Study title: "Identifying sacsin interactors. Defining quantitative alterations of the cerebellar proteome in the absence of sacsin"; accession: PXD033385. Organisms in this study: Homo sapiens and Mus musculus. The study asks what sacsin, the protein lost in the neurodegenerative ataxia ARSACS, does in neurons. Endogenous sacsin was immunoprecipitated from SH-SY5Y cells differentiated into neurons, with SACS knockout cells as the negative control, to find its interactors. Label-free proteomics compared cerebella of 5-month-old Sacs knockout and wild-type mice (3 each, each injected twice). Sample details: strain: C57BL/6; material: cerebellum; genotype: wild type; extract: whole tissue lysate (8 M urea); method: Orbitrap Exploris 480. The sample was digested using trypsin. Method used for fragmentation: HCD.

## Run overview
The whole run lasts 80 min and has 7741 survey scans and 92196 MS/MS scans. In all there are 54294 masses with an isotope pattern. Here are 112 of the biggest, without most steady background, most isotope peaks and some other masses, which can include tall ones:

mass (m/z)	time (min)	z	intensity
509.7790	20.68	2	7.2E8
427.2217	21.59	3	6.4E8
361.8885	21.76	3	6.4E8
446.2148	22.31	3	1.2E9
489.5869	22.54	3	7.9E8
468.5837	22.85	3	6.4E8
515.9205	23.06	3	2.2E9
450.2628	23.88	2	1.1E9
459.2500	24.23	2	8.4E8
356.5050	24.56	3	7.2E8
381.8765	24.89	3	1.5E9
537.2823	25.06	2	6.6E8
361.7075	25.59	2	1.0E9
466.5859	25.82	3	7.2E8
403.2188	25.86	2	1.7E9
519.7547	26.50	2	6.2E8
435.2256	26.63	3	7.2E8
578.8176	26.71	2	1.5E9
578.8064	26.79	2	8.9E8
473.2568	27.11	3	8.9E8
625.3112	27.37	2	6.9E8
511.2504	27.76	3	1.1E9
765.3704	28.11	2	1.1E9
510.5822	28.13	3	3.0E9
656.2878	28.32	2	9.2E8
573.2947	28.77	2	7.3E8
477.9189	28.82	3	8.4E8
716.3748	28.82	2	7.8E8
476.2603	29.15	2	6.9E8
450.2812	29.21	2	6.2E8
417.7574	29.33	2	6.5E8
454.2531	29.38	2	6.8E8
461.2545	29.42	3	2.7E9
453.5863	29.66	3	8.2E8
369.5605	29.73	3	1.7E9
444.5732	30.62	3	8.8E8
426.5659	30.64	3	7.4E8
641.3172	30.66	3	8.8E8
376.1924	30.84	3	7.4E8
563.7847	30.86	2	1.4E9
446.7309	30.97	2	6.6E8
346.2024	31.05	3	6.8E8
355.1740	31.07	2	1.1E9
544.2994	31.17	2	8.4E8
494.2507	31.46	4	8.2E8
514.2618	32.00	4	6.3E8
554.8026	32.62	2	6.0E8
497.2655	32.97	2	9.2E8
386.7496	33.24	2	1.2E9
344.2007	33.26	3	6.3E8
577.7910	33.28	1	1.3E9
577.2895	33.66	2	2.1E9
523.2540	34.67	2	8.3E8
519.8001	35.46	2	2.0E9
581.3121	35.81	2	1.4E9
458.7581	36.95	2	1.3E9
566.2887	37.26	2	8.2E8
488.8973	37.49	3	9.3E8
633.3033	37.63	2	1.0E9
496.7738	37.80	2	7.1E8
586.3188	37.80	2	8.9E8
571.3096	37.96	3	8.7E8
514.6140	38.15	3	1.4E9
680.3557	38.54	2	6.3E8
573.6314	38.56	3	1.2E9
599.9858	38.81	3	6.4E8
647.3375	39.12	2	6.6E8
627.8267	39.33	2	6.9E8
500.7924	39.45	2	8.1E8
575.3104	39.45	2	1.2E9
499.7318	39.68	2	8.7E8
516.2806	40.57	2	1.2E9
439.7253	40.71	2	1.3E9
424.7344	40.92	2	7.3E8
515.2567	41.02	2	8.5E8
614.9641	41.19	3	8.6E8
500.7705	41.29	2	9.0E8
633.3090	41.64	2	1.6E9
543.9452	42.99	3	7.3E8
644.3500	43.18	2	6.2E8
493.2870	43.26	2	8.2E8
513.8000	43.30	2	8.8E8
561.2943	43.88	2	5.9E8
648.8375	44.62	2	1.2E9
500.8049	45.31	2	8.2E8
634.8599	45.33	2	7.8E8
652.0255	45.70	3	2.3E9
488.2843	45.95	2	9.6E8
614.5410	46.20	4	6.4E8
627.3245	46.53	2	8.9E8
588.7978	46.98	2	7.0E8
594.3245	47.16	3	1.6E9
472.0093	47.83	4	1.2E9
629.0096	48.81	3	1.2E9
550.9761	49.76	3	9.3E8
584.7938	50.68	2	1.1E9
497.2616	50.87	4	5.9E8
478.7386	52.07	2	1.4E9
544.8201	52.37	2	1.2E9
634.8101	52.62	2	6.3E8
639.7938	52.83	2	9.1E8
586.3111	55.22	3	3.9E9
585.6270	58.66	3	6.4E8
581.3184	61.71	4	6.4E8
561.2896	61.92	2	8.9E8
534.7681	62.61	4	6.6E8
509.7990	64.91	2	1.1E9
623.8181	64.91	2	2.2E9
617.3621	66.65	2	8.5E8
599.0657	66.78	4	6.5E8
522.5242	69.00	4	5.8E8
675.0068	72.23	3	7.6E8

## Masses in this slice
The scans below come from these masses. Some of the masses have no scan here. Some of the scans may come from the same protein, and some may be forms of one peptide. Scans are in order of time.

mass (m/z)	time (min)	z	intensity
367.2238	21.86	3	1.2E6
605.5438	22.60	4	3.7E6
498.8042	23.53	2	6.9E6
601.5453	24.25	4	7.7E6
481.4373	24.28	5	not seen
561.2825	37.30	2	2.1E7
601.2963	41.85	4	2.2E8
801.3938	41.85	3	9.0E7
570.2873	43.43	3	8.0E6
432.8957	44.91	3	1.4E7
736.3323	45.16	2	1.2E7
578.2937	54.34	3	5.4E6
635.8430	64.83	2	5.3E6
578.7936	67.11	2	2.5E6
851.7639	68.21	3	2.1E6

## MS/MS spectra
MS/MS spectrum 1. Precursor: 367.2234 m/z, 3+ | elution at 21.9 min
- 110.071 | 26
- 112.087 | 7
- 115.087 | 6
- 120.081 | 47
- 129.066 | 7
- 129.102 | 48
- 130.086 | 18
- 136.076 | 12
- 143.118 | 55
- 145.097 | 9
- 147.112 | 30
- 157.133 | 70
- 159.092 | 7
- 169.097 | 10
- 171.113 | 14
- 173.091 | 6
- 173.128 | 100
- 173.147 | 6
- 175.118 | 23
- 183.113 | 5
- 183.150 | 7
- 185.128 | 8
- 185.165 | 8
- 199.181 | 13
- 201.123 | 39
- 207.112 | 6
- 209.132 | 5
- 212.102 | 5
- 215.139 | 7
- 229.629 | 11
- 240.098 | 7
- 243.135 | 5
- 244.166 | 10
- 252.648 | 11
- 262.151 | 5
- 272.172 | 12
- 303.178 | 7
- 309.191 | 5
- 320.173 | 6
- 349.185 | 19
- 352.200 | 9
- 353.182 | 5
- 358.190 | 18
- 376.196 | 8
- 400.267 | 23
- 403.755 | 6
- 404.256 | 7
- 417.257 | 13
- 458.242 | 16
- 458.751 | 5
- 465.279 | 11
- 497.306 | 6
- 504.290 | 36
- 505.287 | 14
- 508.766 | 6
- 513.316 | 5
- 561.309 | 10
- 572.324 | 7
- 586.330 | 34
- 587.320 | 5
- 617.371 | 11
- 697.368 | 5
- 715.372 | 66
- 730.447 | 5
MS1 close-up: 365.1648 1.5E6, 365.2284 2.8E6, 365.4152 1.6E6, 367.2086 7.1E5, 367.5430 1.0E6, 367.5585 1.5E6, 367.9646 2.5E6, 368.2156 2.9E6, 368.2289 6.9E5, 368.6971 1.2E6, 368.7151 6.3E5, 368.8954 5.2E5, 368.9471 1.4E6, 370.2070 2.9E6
Interpreted peaks:
129.10 y1-H2O
504.29 y5
147.11 y1
130.09 y1-NH3
417.26 y4
617.37 y6
252.65 y5(2+)
465.28 b4-H2O
352.20 b3-H2O
240.10 b2-NH3
112.09 immonium R-NH3
209.13 y4(2+)
309.19 y6(2+)
353.18 b3-NH3
730.45 y7
Peptide: QQLLISGGRK (99%)
Source protein: DmX-like protein 2 (Dmxl2, Q8BPN8)

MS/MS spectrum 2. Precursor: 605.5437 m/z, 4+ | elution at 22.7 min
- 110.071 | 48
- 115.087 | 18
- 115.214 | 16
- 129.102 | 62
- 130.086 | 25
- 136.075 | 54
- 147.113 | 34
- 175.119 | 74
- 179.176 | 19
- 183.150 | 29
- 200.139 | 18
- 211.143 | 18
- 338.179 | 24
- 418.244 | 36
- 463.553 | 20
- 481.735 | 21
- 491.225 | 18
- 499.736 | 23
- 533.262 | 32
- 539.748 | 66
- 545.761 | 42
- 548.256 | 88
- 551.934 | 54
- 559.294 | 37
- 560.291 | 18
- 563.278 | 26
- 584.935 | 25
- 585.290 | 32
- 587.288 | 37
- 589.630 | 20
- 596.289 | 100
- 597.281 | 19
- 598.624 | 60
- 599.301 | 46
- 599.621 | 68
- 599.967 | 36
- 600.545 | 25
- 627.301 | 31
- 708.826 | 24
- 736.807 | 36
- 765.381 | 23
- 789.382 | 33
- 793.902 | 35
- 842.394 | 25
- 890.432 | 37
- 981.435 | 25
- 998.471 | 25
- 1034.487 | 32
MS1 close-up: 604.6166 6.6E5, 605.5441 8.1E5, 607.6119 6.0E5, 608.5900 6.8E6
Interpreted peaks:
175.12 y1
136.08 immonium Y
110.07 immonium H
545.76 b9(2+)
890.43 y9
418.24 y4
789.38 y8
533.26 y5
627.30 b10(2+)
563.28 b14(3+)
708.83 b11(2+)
765.38 b12(2+)
481.74 b8(2+)
Peptide: RM(ox)TSHPVHQYYLTGAQDGSVR (99%)
Source protein: DmX-like protein 2 (Dmxl2, Q8BPN8)

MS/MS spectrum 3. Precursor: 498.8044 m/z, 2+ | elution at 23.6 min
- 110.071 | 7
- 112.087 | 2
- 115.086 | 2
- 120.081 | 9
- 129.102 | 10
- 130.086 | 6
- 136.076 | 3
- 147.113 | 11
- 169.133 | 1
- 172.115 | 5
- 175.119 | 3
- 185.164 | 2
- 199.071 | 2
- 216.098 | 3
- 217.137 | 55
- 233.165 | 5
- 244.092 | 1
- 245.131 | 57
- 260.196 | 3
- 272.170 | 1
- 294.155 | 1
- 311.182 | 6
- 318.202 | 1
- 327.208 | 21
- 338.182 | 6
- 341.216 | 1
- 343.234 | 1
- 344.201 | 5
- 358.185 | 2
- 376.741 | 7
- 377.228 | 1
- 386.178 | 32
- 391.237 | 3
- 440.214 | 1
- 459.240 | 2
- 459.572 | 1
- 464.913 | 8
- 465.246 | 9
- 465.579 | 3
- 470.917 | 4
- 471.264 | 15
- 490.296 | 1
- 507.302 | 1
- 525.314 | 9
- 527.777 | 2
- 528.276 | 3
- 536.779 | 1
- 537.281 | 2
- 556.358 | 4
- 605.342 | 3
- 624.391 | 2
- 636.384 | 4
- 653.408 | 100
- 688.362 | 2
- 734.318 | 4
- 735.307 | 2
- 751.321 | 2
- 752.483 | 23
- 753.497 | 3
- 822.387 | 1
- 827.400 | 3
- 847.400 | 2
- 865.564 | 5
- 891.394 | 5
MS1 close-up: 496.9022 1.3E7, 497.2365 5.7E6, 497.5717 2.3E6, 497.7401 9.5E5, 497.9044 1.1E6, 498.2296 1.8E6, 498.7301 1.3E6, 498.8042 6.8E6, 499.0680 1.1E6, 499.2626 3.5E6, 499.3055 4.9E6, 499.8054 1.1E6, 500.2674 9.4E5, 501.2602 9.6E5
Interpreted peaks:
653.41 y6
245.13 b2
217.14 a2
752.48 y7
327.21 y6(2+)
147.11 y1
129.10 y1-H2O
376.74 y7(2+)
130.09 y1-NH3
311.18 internal-PGR
865.56 y8
344.20 b3
556.36 y5
636.38 y6-NH3
112.09 immonium R-NH3
507.30 internal-PGRPV
490.30 parent-NH3(2+)
343.23 y3
Peptide: MLVPGRPVK (99%)
Source protein: DmX-like protein 2 (Dmxl2, Q8BPN8)

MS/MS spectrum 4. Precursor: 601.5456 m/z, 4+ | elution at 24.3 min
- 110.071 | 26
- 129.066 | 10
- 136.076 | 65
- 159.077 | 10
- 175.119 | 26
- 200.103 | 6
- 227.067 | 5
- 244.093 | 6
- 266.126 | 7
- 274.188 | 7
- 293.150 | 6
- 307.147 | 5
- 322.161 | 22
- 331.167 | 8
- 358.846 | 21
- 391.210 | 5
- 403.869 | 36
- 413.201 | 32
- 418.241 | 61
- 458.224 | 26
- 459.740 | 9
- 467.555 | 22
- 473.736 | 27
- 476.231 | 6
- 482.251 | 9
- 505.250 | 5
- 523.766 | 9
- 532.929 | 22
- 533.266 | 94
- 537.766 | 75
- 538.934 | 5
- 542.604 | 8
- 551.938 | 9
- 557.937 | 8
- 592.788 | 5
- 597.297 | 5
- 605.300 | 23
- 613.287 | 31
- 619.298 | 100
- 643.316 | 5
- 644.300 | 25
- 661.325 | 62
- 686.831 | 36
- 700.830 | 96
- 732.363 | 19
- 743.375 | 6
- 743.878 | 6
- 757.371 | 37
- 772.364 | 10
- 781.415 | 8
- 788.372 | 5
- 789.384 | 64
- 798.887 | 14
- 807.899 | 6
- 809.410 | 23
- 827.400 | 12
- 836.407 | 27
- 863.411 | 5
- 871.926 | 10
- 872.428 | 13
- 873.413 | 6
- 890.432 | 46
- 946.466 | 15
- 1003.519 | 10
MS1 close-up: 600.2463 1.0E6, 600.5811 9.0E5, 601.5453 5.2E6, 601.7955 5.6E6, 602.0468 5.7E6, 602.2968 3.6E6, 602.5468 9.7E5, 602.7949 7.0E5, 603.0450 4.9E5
Against scan 2, this peptide measures about 15.99 Da lighter. Recurring here: scan 2's y1, y4, y5, y8 and y9. Moved by the same mass, divided by the ion's charge: that scan's b8(2+) to 473.74, b9(2+) to 537.77, b10(2+) to 619.30, b11(2+) to 700.83, b12(2+) to 757.37.
Interpreted peaks:
619.30 b10(2+)
700.83 b11(2+)
533.27 y5
537.77 b9(2+)
136.08 immonium Y
789.38 y8
661.33 y6
418.24 y4
890.43 y9
757.37 b12(2+)
413.20 b10(3+)
613.29 b5
473.74 b8(2+)
836.41 b14(2+)
110.07 immonium H
175.12 y1
644.30 y6-NH3
809.41 b7
322.16 y6-H2O(2+)
467.56 b11(3+)
358.85 b9(3+)
732.36 y7
946.47 b8
798.89 b13-H2O(2+)
872.43 y9-H2O
827.40 b14-H2O(2+)
772.36 y8-NH3
1003.52 y10
129.07 internal-GA
159.08 internal-TG
871.93 b15(2+)
557.94 b14(3+)
331.17 y6(2+)
781.42 a7
274.19 y2
266.13 internal-HQ
873.41 y9-NH3
476.23 b4
807.90 b13(2+)
200.10 internal-AQ
244.09 internal-QD
643.32 y17(3+)
538.93 b13(3+)
307.15 b5(2+)
788.37 internal-PVHQYY
863.41 b15-NH3(2+)
505.25 b12(3+)
Peptide: RMTSHPVHQYYLTGAQDGSVR (99%)
Source protein: DmX-like protein 2 (Dmxl2, Q8BPN8)

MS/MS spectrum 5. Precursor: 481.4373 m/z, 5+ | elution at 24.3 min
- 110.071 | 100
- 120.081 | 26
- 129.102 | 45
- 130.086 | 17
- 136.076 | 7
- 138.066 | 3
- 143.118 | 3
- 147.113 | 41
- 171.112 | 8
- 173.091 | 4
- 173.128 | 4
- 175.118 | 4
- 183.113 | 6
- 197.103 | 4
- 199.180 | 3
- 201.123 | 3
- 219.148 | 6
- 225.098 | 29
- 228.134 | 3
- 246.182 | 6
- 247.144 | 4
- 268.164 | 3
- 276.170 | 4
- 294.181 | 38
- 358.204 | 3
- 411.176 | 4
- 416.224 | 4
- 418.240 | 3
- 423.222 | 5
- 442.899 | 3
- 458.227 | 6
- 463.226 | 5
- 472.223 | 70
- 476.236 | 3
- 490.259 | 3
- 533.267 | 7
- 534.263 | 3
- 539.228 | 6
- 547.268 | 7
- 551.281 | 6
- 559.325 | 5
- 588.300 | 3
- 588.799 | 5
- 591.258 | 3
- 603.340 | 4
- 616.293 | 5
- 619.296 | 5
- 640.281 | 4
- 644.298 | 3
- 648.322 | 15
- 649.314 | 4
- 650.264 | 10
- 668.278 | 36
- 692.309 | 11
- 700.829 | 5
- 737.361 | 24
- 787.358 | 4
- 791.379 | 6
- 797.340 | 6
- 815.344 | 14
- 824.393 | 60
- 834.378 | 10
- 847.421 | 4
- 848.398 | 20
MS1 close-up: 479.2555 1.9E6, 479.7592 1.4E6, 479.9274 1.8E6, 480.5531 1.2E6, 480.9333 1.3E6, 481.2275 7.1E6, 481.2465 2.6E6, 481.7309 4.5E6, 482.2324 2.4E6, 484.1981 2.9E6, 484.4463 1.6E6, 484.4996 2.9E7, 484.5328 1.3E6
The same neutral mass as scan 4, in a different charge state and at about the same time. Shared peaks include that scan's b10(2+), b11(2+), y1, y4 and y5.
Interpreted peaks:
110.07 immonium H
692.31 b11-NH3(2+)
533.27 y5
136.08 immonium Y
619.30 b10(2+)
700.83 b11(2+)
847.42 y15(2+)
175.12 y1
418.24 y4
644.30 y6-NH3
Peptide: RMTSHPVHQYYLTGAQDGSVR (90%)
Source protein: DmX-like protein 2 (Dmxl2, Q8BPN8)

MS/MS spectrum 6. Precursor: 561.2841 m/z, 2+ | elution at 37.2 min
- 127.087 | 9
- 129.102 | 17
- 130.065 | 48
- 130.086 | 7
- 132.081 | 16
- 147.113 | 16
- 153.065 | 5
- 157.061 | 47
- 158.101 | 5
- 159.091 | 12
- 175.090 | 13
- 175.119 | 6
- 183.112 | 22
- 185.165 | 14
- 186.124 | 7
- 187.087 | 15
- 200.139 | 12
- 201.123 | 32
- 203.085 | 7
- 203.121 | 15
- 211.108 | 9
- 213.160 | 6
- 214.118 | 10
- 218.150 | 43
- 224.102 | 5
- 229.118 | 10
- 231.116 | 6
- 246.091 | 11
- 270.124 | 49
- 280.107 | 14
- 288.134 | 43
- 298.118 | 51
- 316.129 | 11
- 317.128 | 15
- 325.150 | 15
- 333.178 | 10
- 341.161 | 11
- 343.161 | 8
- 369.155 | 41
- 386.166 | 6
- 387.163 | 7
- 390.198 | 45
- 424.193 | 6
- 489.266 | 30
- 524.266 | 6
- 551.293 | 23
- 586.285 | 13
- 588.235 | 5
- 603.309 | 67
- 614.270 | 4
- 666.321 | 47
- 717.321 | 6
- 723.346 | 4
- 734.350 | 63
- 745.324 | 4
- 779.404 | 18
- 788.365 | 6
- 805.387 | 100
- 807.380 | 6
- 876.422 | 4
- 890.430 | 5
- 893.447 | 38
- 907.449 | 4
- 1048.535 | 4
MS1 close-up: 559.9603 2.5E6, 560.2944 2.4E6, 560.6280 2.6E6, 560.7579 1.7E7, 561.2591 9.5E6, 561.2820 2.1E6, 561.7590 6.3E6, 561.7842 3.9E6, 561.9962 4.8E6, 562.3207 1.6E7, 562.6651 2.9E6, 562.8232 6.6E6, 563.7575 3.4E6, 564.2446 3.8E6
Interpreted peaks:
666.32 y5
893.45 y7
201.12 a2
551.29 y4
779.40 y6
325.15 b3-H2O
229.12 b2
211.11 b2-H2O
343.16 b3
175.12 y1
876.42 y7-NH3
Peptide: EVNIDFQTR (99%)
Source protein: Regulator of G-protein signaling 8 (Rgs8, Q8BXT1)
Apparently also in the isolation window: EWAMNVGDAK (2+, m/z 560.76): y1 147.11, y2 218.15, b2 316.13, y3 333.18, b3 387.16, y4 390.20, y5 489.27, y6 603.31, y7 734.35, y8 805.39

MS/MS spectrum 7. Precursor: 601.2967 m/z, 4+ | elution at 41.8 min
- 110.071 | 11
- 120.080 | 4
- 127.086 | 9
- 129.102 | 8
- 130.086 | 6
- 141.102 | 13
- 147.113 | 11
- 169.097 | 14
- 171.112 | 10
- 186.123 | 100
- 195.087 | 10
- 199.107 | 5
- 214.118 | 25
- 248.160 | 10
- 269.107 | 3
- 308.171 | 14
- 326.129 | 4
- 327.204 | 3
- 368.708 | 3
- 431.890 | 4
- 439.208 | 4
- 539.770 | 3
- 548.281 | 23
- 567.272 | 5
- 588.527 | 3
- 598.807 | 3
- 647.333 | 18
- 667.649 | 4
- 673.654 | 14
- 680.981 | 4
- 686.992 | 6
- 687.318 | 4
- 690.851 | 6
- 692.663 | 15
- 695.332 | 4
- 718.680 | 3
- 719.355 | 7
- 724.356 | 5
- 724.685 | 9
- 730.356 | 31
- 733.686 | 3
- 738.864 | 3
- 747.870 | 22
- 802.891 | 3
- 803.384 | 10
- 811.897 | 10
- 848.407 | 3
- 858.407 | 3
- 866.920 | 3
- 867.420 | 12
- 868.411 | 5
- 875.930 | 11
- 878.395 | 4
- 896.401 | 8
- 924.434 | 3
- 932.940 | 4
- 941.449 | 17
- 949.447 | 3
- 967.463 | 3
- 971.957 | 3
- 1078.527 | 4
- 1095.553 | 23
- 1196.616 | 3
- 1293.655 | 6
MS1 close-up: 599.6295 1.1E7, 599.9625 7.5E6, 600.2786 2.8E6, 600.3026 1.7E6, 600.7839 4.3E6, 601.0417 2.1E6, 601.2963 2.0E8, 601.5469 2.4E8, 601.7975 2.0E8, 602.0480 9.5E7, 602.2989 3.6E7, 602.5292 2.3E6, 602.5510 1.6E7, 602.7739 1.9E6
Interpreted peaks:
186.12 a2
730.36 y20(3+)
214.12 b2
548.28 y9(2+)
1095.55 y9
747.87 y14(2+)
647.33 y11(2+)
941.45 y17(2+)
692.66 y19(3+)
308.17 internal-LGH
673.65 y18(3+)
867.42 y16-NH3(2+)
875.93 y16(2+)
110.07 immonium H
147.11 y1
811.90 y15(2+)
248.16 y2
803.38 y15-NH3(2+)
195.09 internal-GH
171.11 internal-LG
129.10 y1-H2O
719.36 y13(2+)
690.85 y12(2+)
130.09 y1-NH3
1293.66 y11
199.11 internal-PT
431.89 y11(3+)
439.21 internal-LGHM
120.08 immonium F
932.94 y17-NH3(2+)
695.33 b19(3+)
1078.53 y9-NH3
326.13 internal-GHM
598.81 y10(2+)
539.77 y9-NH3(2+)
368.71 y6(2+)
269.11 internal-HM
327.20 b3
738.86 y14-H2O(2+)
802.89 y15-H2O(2+)
866.92 y16-H2O(2+)
1196.62 y10
Peptide: NVLGHMQQGGSPTPFDRNFATK (99%)
Source protein: ATP-dependent 6-phosphofructokinase, muscle type (Pfkm, P47857)

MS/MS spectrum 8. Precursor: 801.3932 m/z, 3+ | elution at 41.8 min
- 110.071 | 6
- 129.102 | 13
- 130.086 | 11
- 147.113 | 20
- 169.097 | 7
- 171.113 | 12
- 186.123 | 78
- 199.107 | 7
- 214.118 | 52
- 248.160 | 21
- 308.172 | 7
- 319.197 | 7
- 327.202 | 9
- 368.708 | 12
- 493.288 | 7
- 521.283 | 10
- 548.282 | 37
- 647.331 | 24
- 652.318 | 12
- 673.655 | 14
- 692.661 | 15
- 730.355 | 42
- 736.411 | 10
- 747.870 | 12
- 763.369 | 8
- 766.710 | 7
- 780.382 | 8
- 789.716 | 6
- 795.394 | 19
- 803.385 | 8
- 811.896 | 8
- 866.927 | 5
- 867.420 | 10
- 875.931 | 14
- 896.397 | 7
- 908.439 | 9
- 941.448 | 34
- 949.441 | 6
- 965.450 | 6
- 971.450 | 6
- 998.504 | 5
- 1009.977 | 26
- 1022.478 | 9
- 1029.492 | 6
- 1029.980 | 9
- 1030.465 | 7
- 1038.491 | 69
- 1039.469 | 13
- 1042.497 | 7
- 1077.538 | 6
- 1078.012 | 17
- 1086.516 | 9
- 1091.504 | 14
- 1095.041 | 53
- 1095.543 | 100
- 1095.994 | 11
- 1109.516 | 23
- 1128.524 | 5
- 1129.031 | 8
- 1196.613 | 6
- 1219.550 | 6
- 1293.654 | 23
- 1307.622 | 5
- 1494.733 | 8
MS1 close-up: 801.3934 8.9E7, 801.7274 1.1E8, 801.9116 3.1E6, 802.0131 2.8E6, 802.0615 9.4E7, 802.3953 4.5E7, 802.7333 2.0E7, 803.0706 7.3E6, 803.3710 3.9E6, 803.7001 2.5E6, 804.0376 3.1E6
Same neutral mass as scan 7, at another charge and at about the same time. Shared peaks include scan 7's y11, y11(2+), y14(2+), y15(2+), y16(2+), y17(2+), y19(3+) and y20(3+).
Interpreted peaks:
1095.54 y9
186.12 a2
1038.49 y19(2+)
1095.04 y20(2+)
214.12 b2
730.36 y20(3+)
548.28 y9(2+)
941.45 y17(2+)
1009.98 y18(2+)
647.33 y11(2+)
1109.52 b11
1293.65 y11
248.16 y2
147.11 y1
795.39 parent-H2O(3+)
1078.01 b20(2+)
692.66 y19(3+)
875.93 y16(2+)
1091.50 b11-H2O
129.10 y1-H2O
171.11 internal-LG
368.71 y6(2+)
747.87 y14(2+)
652.32 b6
130.09 y1-NH3
736.41 y6
521.28 b5
867.42 y16-NH3(2+)
1022.48 b10
1086.52 y20-NH3(2+)
327.20 b3
908.44 b8
1029.98 y19-NH3(2+)
811.90 y15(2+)
1129.03 b21(2+) iso1
780.38 b7
803.39 y15-NH3(2+)
1494.73 y14
1042.50 b19(2+)
308.17 internal-LGH
493.29 a5
319.20 y3
199.11 internal-PT
110.07 immonium H
1077.54 y9-H2O
1196.61 y10
1029.49 y19-H2O(2+)
965.45 b9
1307.62 b13
998.50 y8
866.93 y16-H2O(2+)
1128.52 b21(2+)
Peptide: NVLGHMQQGGSPTPFDRNFATK (99%)
Source protein: ATP-dependent 6-phosphofructokinase, muscle type (Pfkm, P47857)

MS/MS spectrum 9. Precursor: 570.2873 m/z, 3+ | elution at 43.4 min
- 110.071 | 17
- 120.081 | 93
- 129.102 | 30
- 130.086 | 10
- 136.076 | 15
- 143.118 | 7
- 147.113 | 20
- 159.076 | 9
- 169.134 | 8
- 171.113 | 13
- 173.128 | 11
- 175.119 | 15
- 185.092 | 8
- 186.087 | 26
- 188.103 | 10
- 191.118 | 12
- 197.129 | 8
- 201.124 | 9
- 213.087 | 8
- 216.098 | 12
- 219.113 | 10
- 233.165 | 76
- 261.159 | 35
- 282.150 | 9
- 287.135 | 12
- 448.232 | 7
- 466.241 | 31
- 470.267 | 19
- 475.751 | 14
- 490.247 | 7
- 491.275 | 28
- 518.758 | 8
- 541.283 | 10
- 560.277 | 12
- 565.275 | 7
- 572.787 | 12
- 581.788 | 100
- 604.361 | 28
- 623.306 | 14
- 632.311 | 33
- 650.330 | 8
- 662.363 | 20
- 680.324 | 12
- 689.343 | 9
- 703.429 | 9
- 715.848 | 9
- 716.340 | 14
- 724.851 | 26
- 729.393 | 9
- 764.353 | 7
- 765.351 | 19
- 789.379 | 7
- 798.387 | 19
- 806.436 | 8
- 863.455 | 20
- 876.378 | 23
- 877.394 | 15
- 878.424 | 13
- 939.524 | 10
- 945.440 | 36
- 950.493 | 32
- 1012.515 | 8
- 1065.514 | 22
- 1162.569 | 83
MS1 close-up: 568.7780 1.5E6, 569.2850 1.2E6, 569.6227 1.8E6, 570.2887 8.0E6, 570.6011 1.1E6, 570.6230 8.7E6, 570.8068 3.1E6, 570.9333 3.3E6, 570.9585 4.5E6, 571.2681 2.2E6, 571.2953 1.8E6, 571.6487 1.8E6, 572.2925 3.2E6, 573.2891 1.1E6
Interpreted peaks:
581.79 y11(2+)
120.08 immonium F
1162.57 y11
233.17 a2
261.16 b2
632.31 y12(2+)
950.49 y9
129.10 y1-H2O
491.28 y4
604.36 y5
186.09 internal-AN
724.85 y14(2+)
1065.51 y10
147.11 y1
863.46 y8
798.39 y15(2+)
716.34 y14-NH3(2+)
623.31 y12-H2O(2+)
475.75 y9(2+)
171.11 internal-LG
216.10 internal-NT
287.14 internal-ANT
680.32 y13-H2O(2+)
572.79 y11-H2O(2+)
191.12 internal-FA-CO
219.11 internal-FA
130.09 y1-NH3
188.10 internal-NT-CO
689.34 y13(2+)
715.85 y14-H2O(2+)
703.43 y6
213.09 internal-PD
185.09 internal-PD-CO
806.44 y7
789.38 y15-H2O(2+)
143.12 internal-LG-CO
Peptide: IFANTPDSGCVLGMRK (99%)
Source protein: ATP-dependent 6-phosphofructokinase, muscle type (Pfkm, P47857)

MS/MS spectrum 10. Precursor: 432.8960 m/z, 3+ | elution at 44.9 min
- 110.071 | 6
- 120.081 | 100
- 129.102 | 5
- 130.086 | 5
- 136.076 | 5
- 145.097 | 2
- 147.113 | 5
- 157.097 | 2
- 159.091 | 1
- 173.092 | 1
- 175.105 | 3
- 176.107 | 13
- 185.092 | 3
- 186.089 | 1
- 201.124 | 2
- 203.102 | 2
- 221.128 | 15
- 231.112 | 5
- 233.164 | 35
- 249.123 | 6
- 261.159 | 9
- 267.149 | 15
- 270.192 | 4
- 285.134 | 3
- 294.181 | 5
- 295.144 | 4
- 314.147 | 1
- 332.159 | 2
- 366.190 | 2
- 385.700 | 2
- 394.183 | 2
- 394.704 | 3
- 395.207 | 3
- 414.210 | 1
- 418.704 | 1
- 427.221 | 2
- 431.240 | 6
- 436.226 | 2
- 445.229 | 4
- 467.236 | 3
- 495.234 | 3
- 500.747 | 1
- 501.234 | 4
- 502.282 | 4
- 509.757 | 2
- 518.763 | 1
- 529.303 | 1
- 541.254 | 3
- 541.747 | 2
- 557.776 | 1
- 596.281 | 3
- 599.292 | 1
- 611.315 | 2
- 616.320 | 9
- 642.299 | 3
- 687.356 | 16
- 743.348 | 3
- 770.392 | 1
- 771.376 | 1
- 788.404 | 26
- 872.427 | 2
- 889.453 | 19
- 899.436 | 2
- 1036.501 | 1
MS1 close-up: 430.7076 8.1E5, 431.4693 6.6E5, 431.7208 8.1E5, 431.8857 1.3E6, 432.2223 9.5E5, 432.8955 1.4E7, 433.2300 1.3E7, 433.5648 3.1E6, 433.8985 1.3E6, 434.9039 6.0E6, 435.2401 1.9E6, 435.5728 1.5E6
Interpreted peaks:
120.08 immonium F
233.16 a2
788.40 y7
889.45 y8
687.36 y6
221.13 internal-FT-CO
267.15 internal-FF-CO
616.32 y5
261.16 b2
431.24 y3
249.12 internal-FT
110.07 immonium H
130.09 y1-NH3
294.18 y2
147.11 y1
231.11 internal-FT-H2O
129.10 y1-H2O
445.23 y8(2+)
295.14 internal-FF
285.13 internal-HF
394.70 y7(2+)
185.09 internal-TT-H2O
427.22 parent-NH3(3+)
385.70 y7-H2O(2+)
509.76 y9-H2O(2+)
203.10 internal-TT
145.10 internal-TA-CO
394.18 internal-ANAH
872.43 y8-NH3
436.23 y8-H2O(2+)
599.29 y5-NH3
771.38 y7-NH3
518.76 y9(2+)
414.21 y3-NH3
770.39 y7-H2O
173.09 internal-TA
Peptide: LFFTTANAHFK (99%)
Source protein: DmX-like protein 2 (Dmxl2, Q8BPN8)

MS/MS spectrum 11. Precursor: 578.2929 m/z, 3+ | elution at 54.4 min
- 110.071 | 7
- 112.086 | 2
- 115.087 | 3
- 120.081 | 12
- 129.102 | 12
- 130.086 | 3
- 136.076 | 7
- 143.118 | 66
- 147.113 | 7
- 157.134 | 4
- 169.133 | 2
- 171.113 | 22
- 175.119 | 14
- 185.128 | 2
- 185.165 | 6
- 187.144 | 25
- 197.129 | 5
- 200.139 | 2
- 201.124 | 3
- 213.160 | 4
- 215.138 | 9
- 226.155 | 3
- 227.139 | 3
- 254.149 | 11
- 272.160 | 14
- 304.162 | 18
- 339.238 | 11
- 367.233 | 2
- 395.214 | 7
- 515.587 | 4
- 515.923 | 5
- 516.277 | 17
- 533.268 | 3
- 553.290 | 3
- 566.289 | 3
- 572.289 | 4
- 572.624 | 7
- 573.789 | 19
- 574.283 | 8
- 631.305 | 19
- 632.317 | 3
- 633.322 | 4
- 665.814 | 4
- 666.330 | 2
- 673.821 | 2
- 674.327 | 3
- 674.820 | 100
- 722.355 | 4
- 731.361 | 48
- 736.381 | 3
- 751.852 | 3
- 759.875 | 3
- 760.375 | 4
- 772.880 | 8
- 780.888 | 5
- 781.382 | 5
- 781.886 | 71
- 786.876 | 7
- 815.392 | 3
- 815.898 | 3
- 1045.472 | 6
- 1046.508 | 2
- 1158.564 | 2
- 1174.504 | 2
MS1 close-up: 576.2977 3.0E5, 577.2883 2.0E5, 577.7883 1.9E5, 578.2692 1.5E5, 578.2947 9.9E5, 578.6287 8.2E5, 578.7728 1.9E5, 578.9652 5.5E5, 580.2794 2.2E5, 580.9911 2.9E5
Interpreted peaks:
674.82 y11(2+)
781.89 y13(2+)
143.12 a2
731.36 y12(2+)
187.14 internal-LT-CO
171.11 b2
631.31 y10(2+)
573.79 y9(2+)
304.16 y2
516.28 y8(2+)
272.16 b3
175.12 y1
254.15 b3-H2O
215.14 internal-LT
772.88 y13-H2O(2+)
572.62 parent-NH3(3+)
395.21 y6(2+)
197.13 internal-LT-H2O
722.36 y12-H2O(2+)
572.29 parent-H2O(3+)
633.32 y5
665.81 y11-H2O(2+)
201.12 internal-LS
367.23 b4-H2O
112.09 immonium R-NH3
Peptide: GLTLSDDLERTVEER (99%)
Source protein: Eukaryotic translation initiation factor 5 (Eif5, P59325)

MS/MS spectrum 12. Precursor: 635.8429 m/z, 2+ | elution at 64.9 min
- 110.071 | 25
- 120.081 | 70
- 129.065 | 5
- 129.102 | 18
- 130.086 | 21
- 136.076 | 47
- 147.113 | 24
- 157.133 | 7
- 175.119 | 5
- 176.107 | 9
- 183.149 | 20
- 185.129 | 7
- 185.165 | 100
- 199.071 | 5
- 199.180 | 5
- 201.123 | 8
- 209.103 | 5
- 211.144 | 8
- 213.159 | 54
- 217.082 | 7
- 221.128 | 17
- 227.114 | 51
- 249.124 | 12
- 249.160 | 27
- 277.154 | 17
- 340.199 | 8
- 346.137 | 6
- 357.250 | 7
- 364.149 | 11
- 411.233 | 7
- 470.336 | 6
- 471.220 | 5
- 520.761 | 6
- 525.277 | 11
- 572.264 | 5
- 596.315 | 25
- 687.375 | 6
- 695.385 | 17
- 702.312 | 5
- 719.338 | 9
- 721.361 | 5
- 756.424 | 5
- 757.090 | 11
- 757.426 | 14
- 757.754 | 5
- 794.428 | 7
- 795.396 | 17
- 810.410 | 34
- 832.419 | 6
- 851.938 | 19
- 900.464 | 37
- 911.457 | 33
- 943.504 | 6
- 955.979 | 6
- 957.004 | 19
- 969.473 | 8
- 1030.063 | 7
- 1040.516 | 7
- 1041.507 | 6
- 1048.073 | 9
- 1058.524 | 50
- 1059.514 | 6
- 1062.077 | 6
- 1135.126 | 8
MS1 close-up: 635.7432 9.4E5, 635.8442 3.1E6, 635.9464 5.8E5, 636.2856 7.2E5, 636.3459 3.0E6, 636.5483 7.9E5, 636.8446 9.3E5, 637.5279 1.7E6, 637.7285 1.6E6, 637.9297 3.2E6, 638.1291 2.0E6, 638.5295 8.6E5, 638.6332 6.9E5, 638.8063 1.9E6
Interpreted peaks:
185.17 a2
120.08 immonium F
213.16 b2
227.11 y2
1058.52 y10
810.41 y8
911.46 y9
110.07 immonium H
596.32 y6
695.39 y7
221.13 internal-FT-CO
249.12 internal-FT
525.28 y5
364.15 internal-FTD
340.20 y3
217.08 internal-TD
1040.52 y10-H2O
411.23 y4
185.13 internal-AI
157.13 internal-AI-CO
520.76 y10-H2O(2+)
1041.51 y10-NH3
346.14 internal-FTD-H2O
199.07 internal-TD-H2O
209.10 y2-H2O
Peptide: LVFTDVANAIHA (99%)
Source protein: Uncharacterized protein C3orf18 homolog (Q8BGK9) (or a close relative)

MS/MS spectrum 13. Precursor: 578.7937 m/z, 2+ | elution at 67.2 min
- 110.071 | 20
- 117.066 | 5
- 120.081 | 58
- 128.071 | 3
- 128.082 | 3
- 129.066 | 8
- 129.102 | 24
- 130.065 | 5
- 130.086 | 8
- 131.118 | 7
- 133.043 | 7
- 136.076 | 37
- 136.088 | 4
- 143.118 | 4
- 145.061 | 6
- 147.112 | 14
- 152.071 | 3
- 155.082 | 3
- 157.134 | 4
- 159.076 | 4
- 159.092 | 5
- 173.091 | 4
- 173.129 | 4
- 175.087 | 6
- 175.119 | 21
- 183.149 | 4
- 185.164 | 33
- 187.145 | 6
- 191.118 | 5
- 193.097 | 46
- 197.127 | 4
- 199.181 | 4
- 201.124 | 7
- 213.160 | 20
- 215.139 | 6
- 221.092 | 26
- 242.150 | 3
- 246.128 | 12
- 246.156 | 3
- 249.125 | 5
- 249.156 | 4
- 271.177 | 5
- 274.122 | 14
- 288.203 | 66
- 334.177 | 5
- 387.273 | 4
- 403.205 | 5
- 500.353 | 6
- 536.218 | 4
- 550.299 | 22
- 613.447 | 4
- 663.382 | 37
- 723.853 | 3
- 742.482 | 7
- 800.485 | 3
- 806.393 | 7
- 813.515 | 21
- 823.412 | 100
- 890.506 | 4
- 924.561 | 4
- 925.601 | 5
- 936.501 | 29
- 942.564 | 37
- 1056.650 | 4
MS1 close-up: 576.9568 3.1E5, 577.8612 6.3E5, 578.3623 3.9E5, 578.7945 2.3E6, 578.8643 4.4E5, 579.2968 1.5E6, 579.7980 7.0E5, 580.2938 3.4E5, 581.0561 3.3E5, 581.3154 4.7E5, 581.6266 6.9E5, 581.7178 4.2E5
Interpreted peaks:
823.41 y6
288.20 y2
120.08 immonium F
193.10 a2
663.38 y5
136.08 immonium Y
936.50 y7
221.09 b2
550.30 y4
175.12 y1
274.12 internal-IC(cam)
246.13 internal-IC(cam)-CO
806.39 y6-NH3
133.04 immonium C(cam)
403.21 y6-H2O(2+)
334.18 b3
271.18 y2-NH3
536.22 internal-C(cam)IFD
Peptide: GYIC(cam)IFDIR (99%)
Source protein: DmX-like protein 2 (Dmxl2, Q8BPN8)

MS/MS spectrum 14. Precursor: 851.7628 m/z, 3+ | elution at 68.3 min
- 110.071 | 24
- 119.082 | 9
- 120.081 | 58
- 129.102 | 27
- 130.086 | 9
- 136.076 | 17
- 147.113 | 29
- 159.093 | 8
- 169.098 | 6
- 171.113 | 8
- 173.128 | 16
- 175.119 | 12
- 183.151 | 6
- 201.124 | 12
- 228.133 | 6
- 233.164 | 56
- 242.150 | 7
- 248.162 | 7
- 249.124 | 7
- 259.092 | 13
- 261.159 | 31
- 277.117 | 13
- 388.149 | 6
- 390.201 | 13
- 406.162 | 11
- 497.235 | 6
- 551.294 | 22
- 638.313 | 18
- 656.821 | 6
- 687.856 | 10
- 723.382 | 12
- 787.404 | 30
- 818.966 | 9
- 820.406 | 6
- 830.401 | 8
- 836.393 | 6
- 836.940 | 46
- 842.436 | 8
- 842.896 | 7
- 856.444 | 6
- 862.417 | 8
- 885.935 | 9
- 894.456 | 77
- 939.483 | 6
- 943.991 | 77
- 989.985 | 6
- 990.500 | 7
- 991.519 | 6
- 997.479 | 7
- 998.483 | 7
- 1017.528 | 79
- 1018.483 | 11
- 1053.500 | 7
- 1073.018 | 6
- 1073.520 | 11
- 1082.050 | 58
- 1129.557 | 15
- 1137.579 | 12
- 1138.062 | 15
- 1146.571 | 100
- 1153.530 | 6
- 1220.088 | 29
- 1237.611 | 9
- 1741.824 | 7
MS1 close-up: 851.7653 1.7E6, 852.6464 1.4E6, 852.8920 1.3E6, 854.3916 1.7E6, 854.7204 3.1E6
Interpreted peaks:
1146.57 y19(2+)
1017.53 y17(2+)
894.46 y15(2+)
943.99 b16(2+)
1082.05 y18(2+)
120.08 immonium F
233.16 a2
836.94 y14(2+)
261.16 b2
787.40 y13(2+)
1220.09 y20(2+)
551.29 y4
1138.06 y19-NH3(2+)
390.20 b3
277.12 internal-FE
259.09 internal-EE
723.38 y12(2+)
175.12 y1
1137.58 y19-H2O(2+)
406.16 internal-FEE
1073.52 y18-NH3(2+)
687.86 y11(2+)
885.94 y15-NH3(2+)
249.12 internal-FE-CO
228.13 internal-VQ
169.10 internal-AP
1073.02 y18-H2O(2+)
388.15 internal-FEE-H2O
Peptide: IFEEFVDVQAPREVNIDFQTR selected as M+1 (99%)
Source protein: Regulator of G-protein signaling 8 (Rgs8, Q8BXT1)

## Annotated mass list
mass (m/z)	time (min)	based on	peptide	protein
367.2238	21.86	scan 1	QQLLISGGRK	Dmxl2
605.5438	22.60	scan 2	RM(ox)TSHPVHQYYLTGAQDGSVR	Dmxl2
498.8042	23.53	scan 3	MLVPGRPVK	Dmxl2
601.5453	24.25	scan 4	RMTSHPVHQYYLTGAQDGSVR	Dmxl2
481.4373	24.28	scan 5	RMTSHPVHQYYLTGAQDGSVR	Dmxl2
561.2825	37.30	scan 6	EVNIDFQTR	Rgs8
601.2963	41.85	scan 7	NVLGHMQQGGSPTPFDRNFATK	Pfkm
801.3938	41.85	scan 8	NVLGHMQQGGSPTPFDRNFATK	Pfkm
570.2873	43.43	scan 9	IFANTPDSGCVLGMRK	Pfkm
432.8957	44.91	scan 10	LFFTTANAHFK	Dmxl2
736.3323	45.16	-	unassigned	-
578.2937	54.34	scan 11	GLTLSDDLERTVEER	Eif5
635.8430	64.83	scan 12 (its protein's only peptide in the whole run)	LVFTDVANAIHA	Uncharacterized protein C3orf18 homolog (Q8BGK9) (or a close relative) (rests on one peptide)
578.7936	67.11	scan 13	GYIC(cam)IFDIR	Dmxl2
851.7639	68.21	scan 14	IFEEFVDVQAPREVNIDFQTR selected as M+1	Rgs8

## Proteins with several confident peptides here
- Scans 1, 2, 3, 4, 5, 10 and 13: 5 peptides of DmX-like protein 2 (Dmxl2, Q8BPN8). These scans cover residues 1883-1893, 2418-2426, 2764-2784 and 2908-2926 of its 3032 residues.
- Scans 6 and 14: 2 peptides of Regulator of G-protein signaling 8 (Rgs8, Q8BXT1). These scans cover residues 108-128 of its 180 residues.
- Scans 7, 8 and 9: 2 peptides of ATP-dependent 6-phosphofructokinase, muscle type (Pfkm, P47857). These scans cover residues 657-678 and 700-715 of its 780 residues.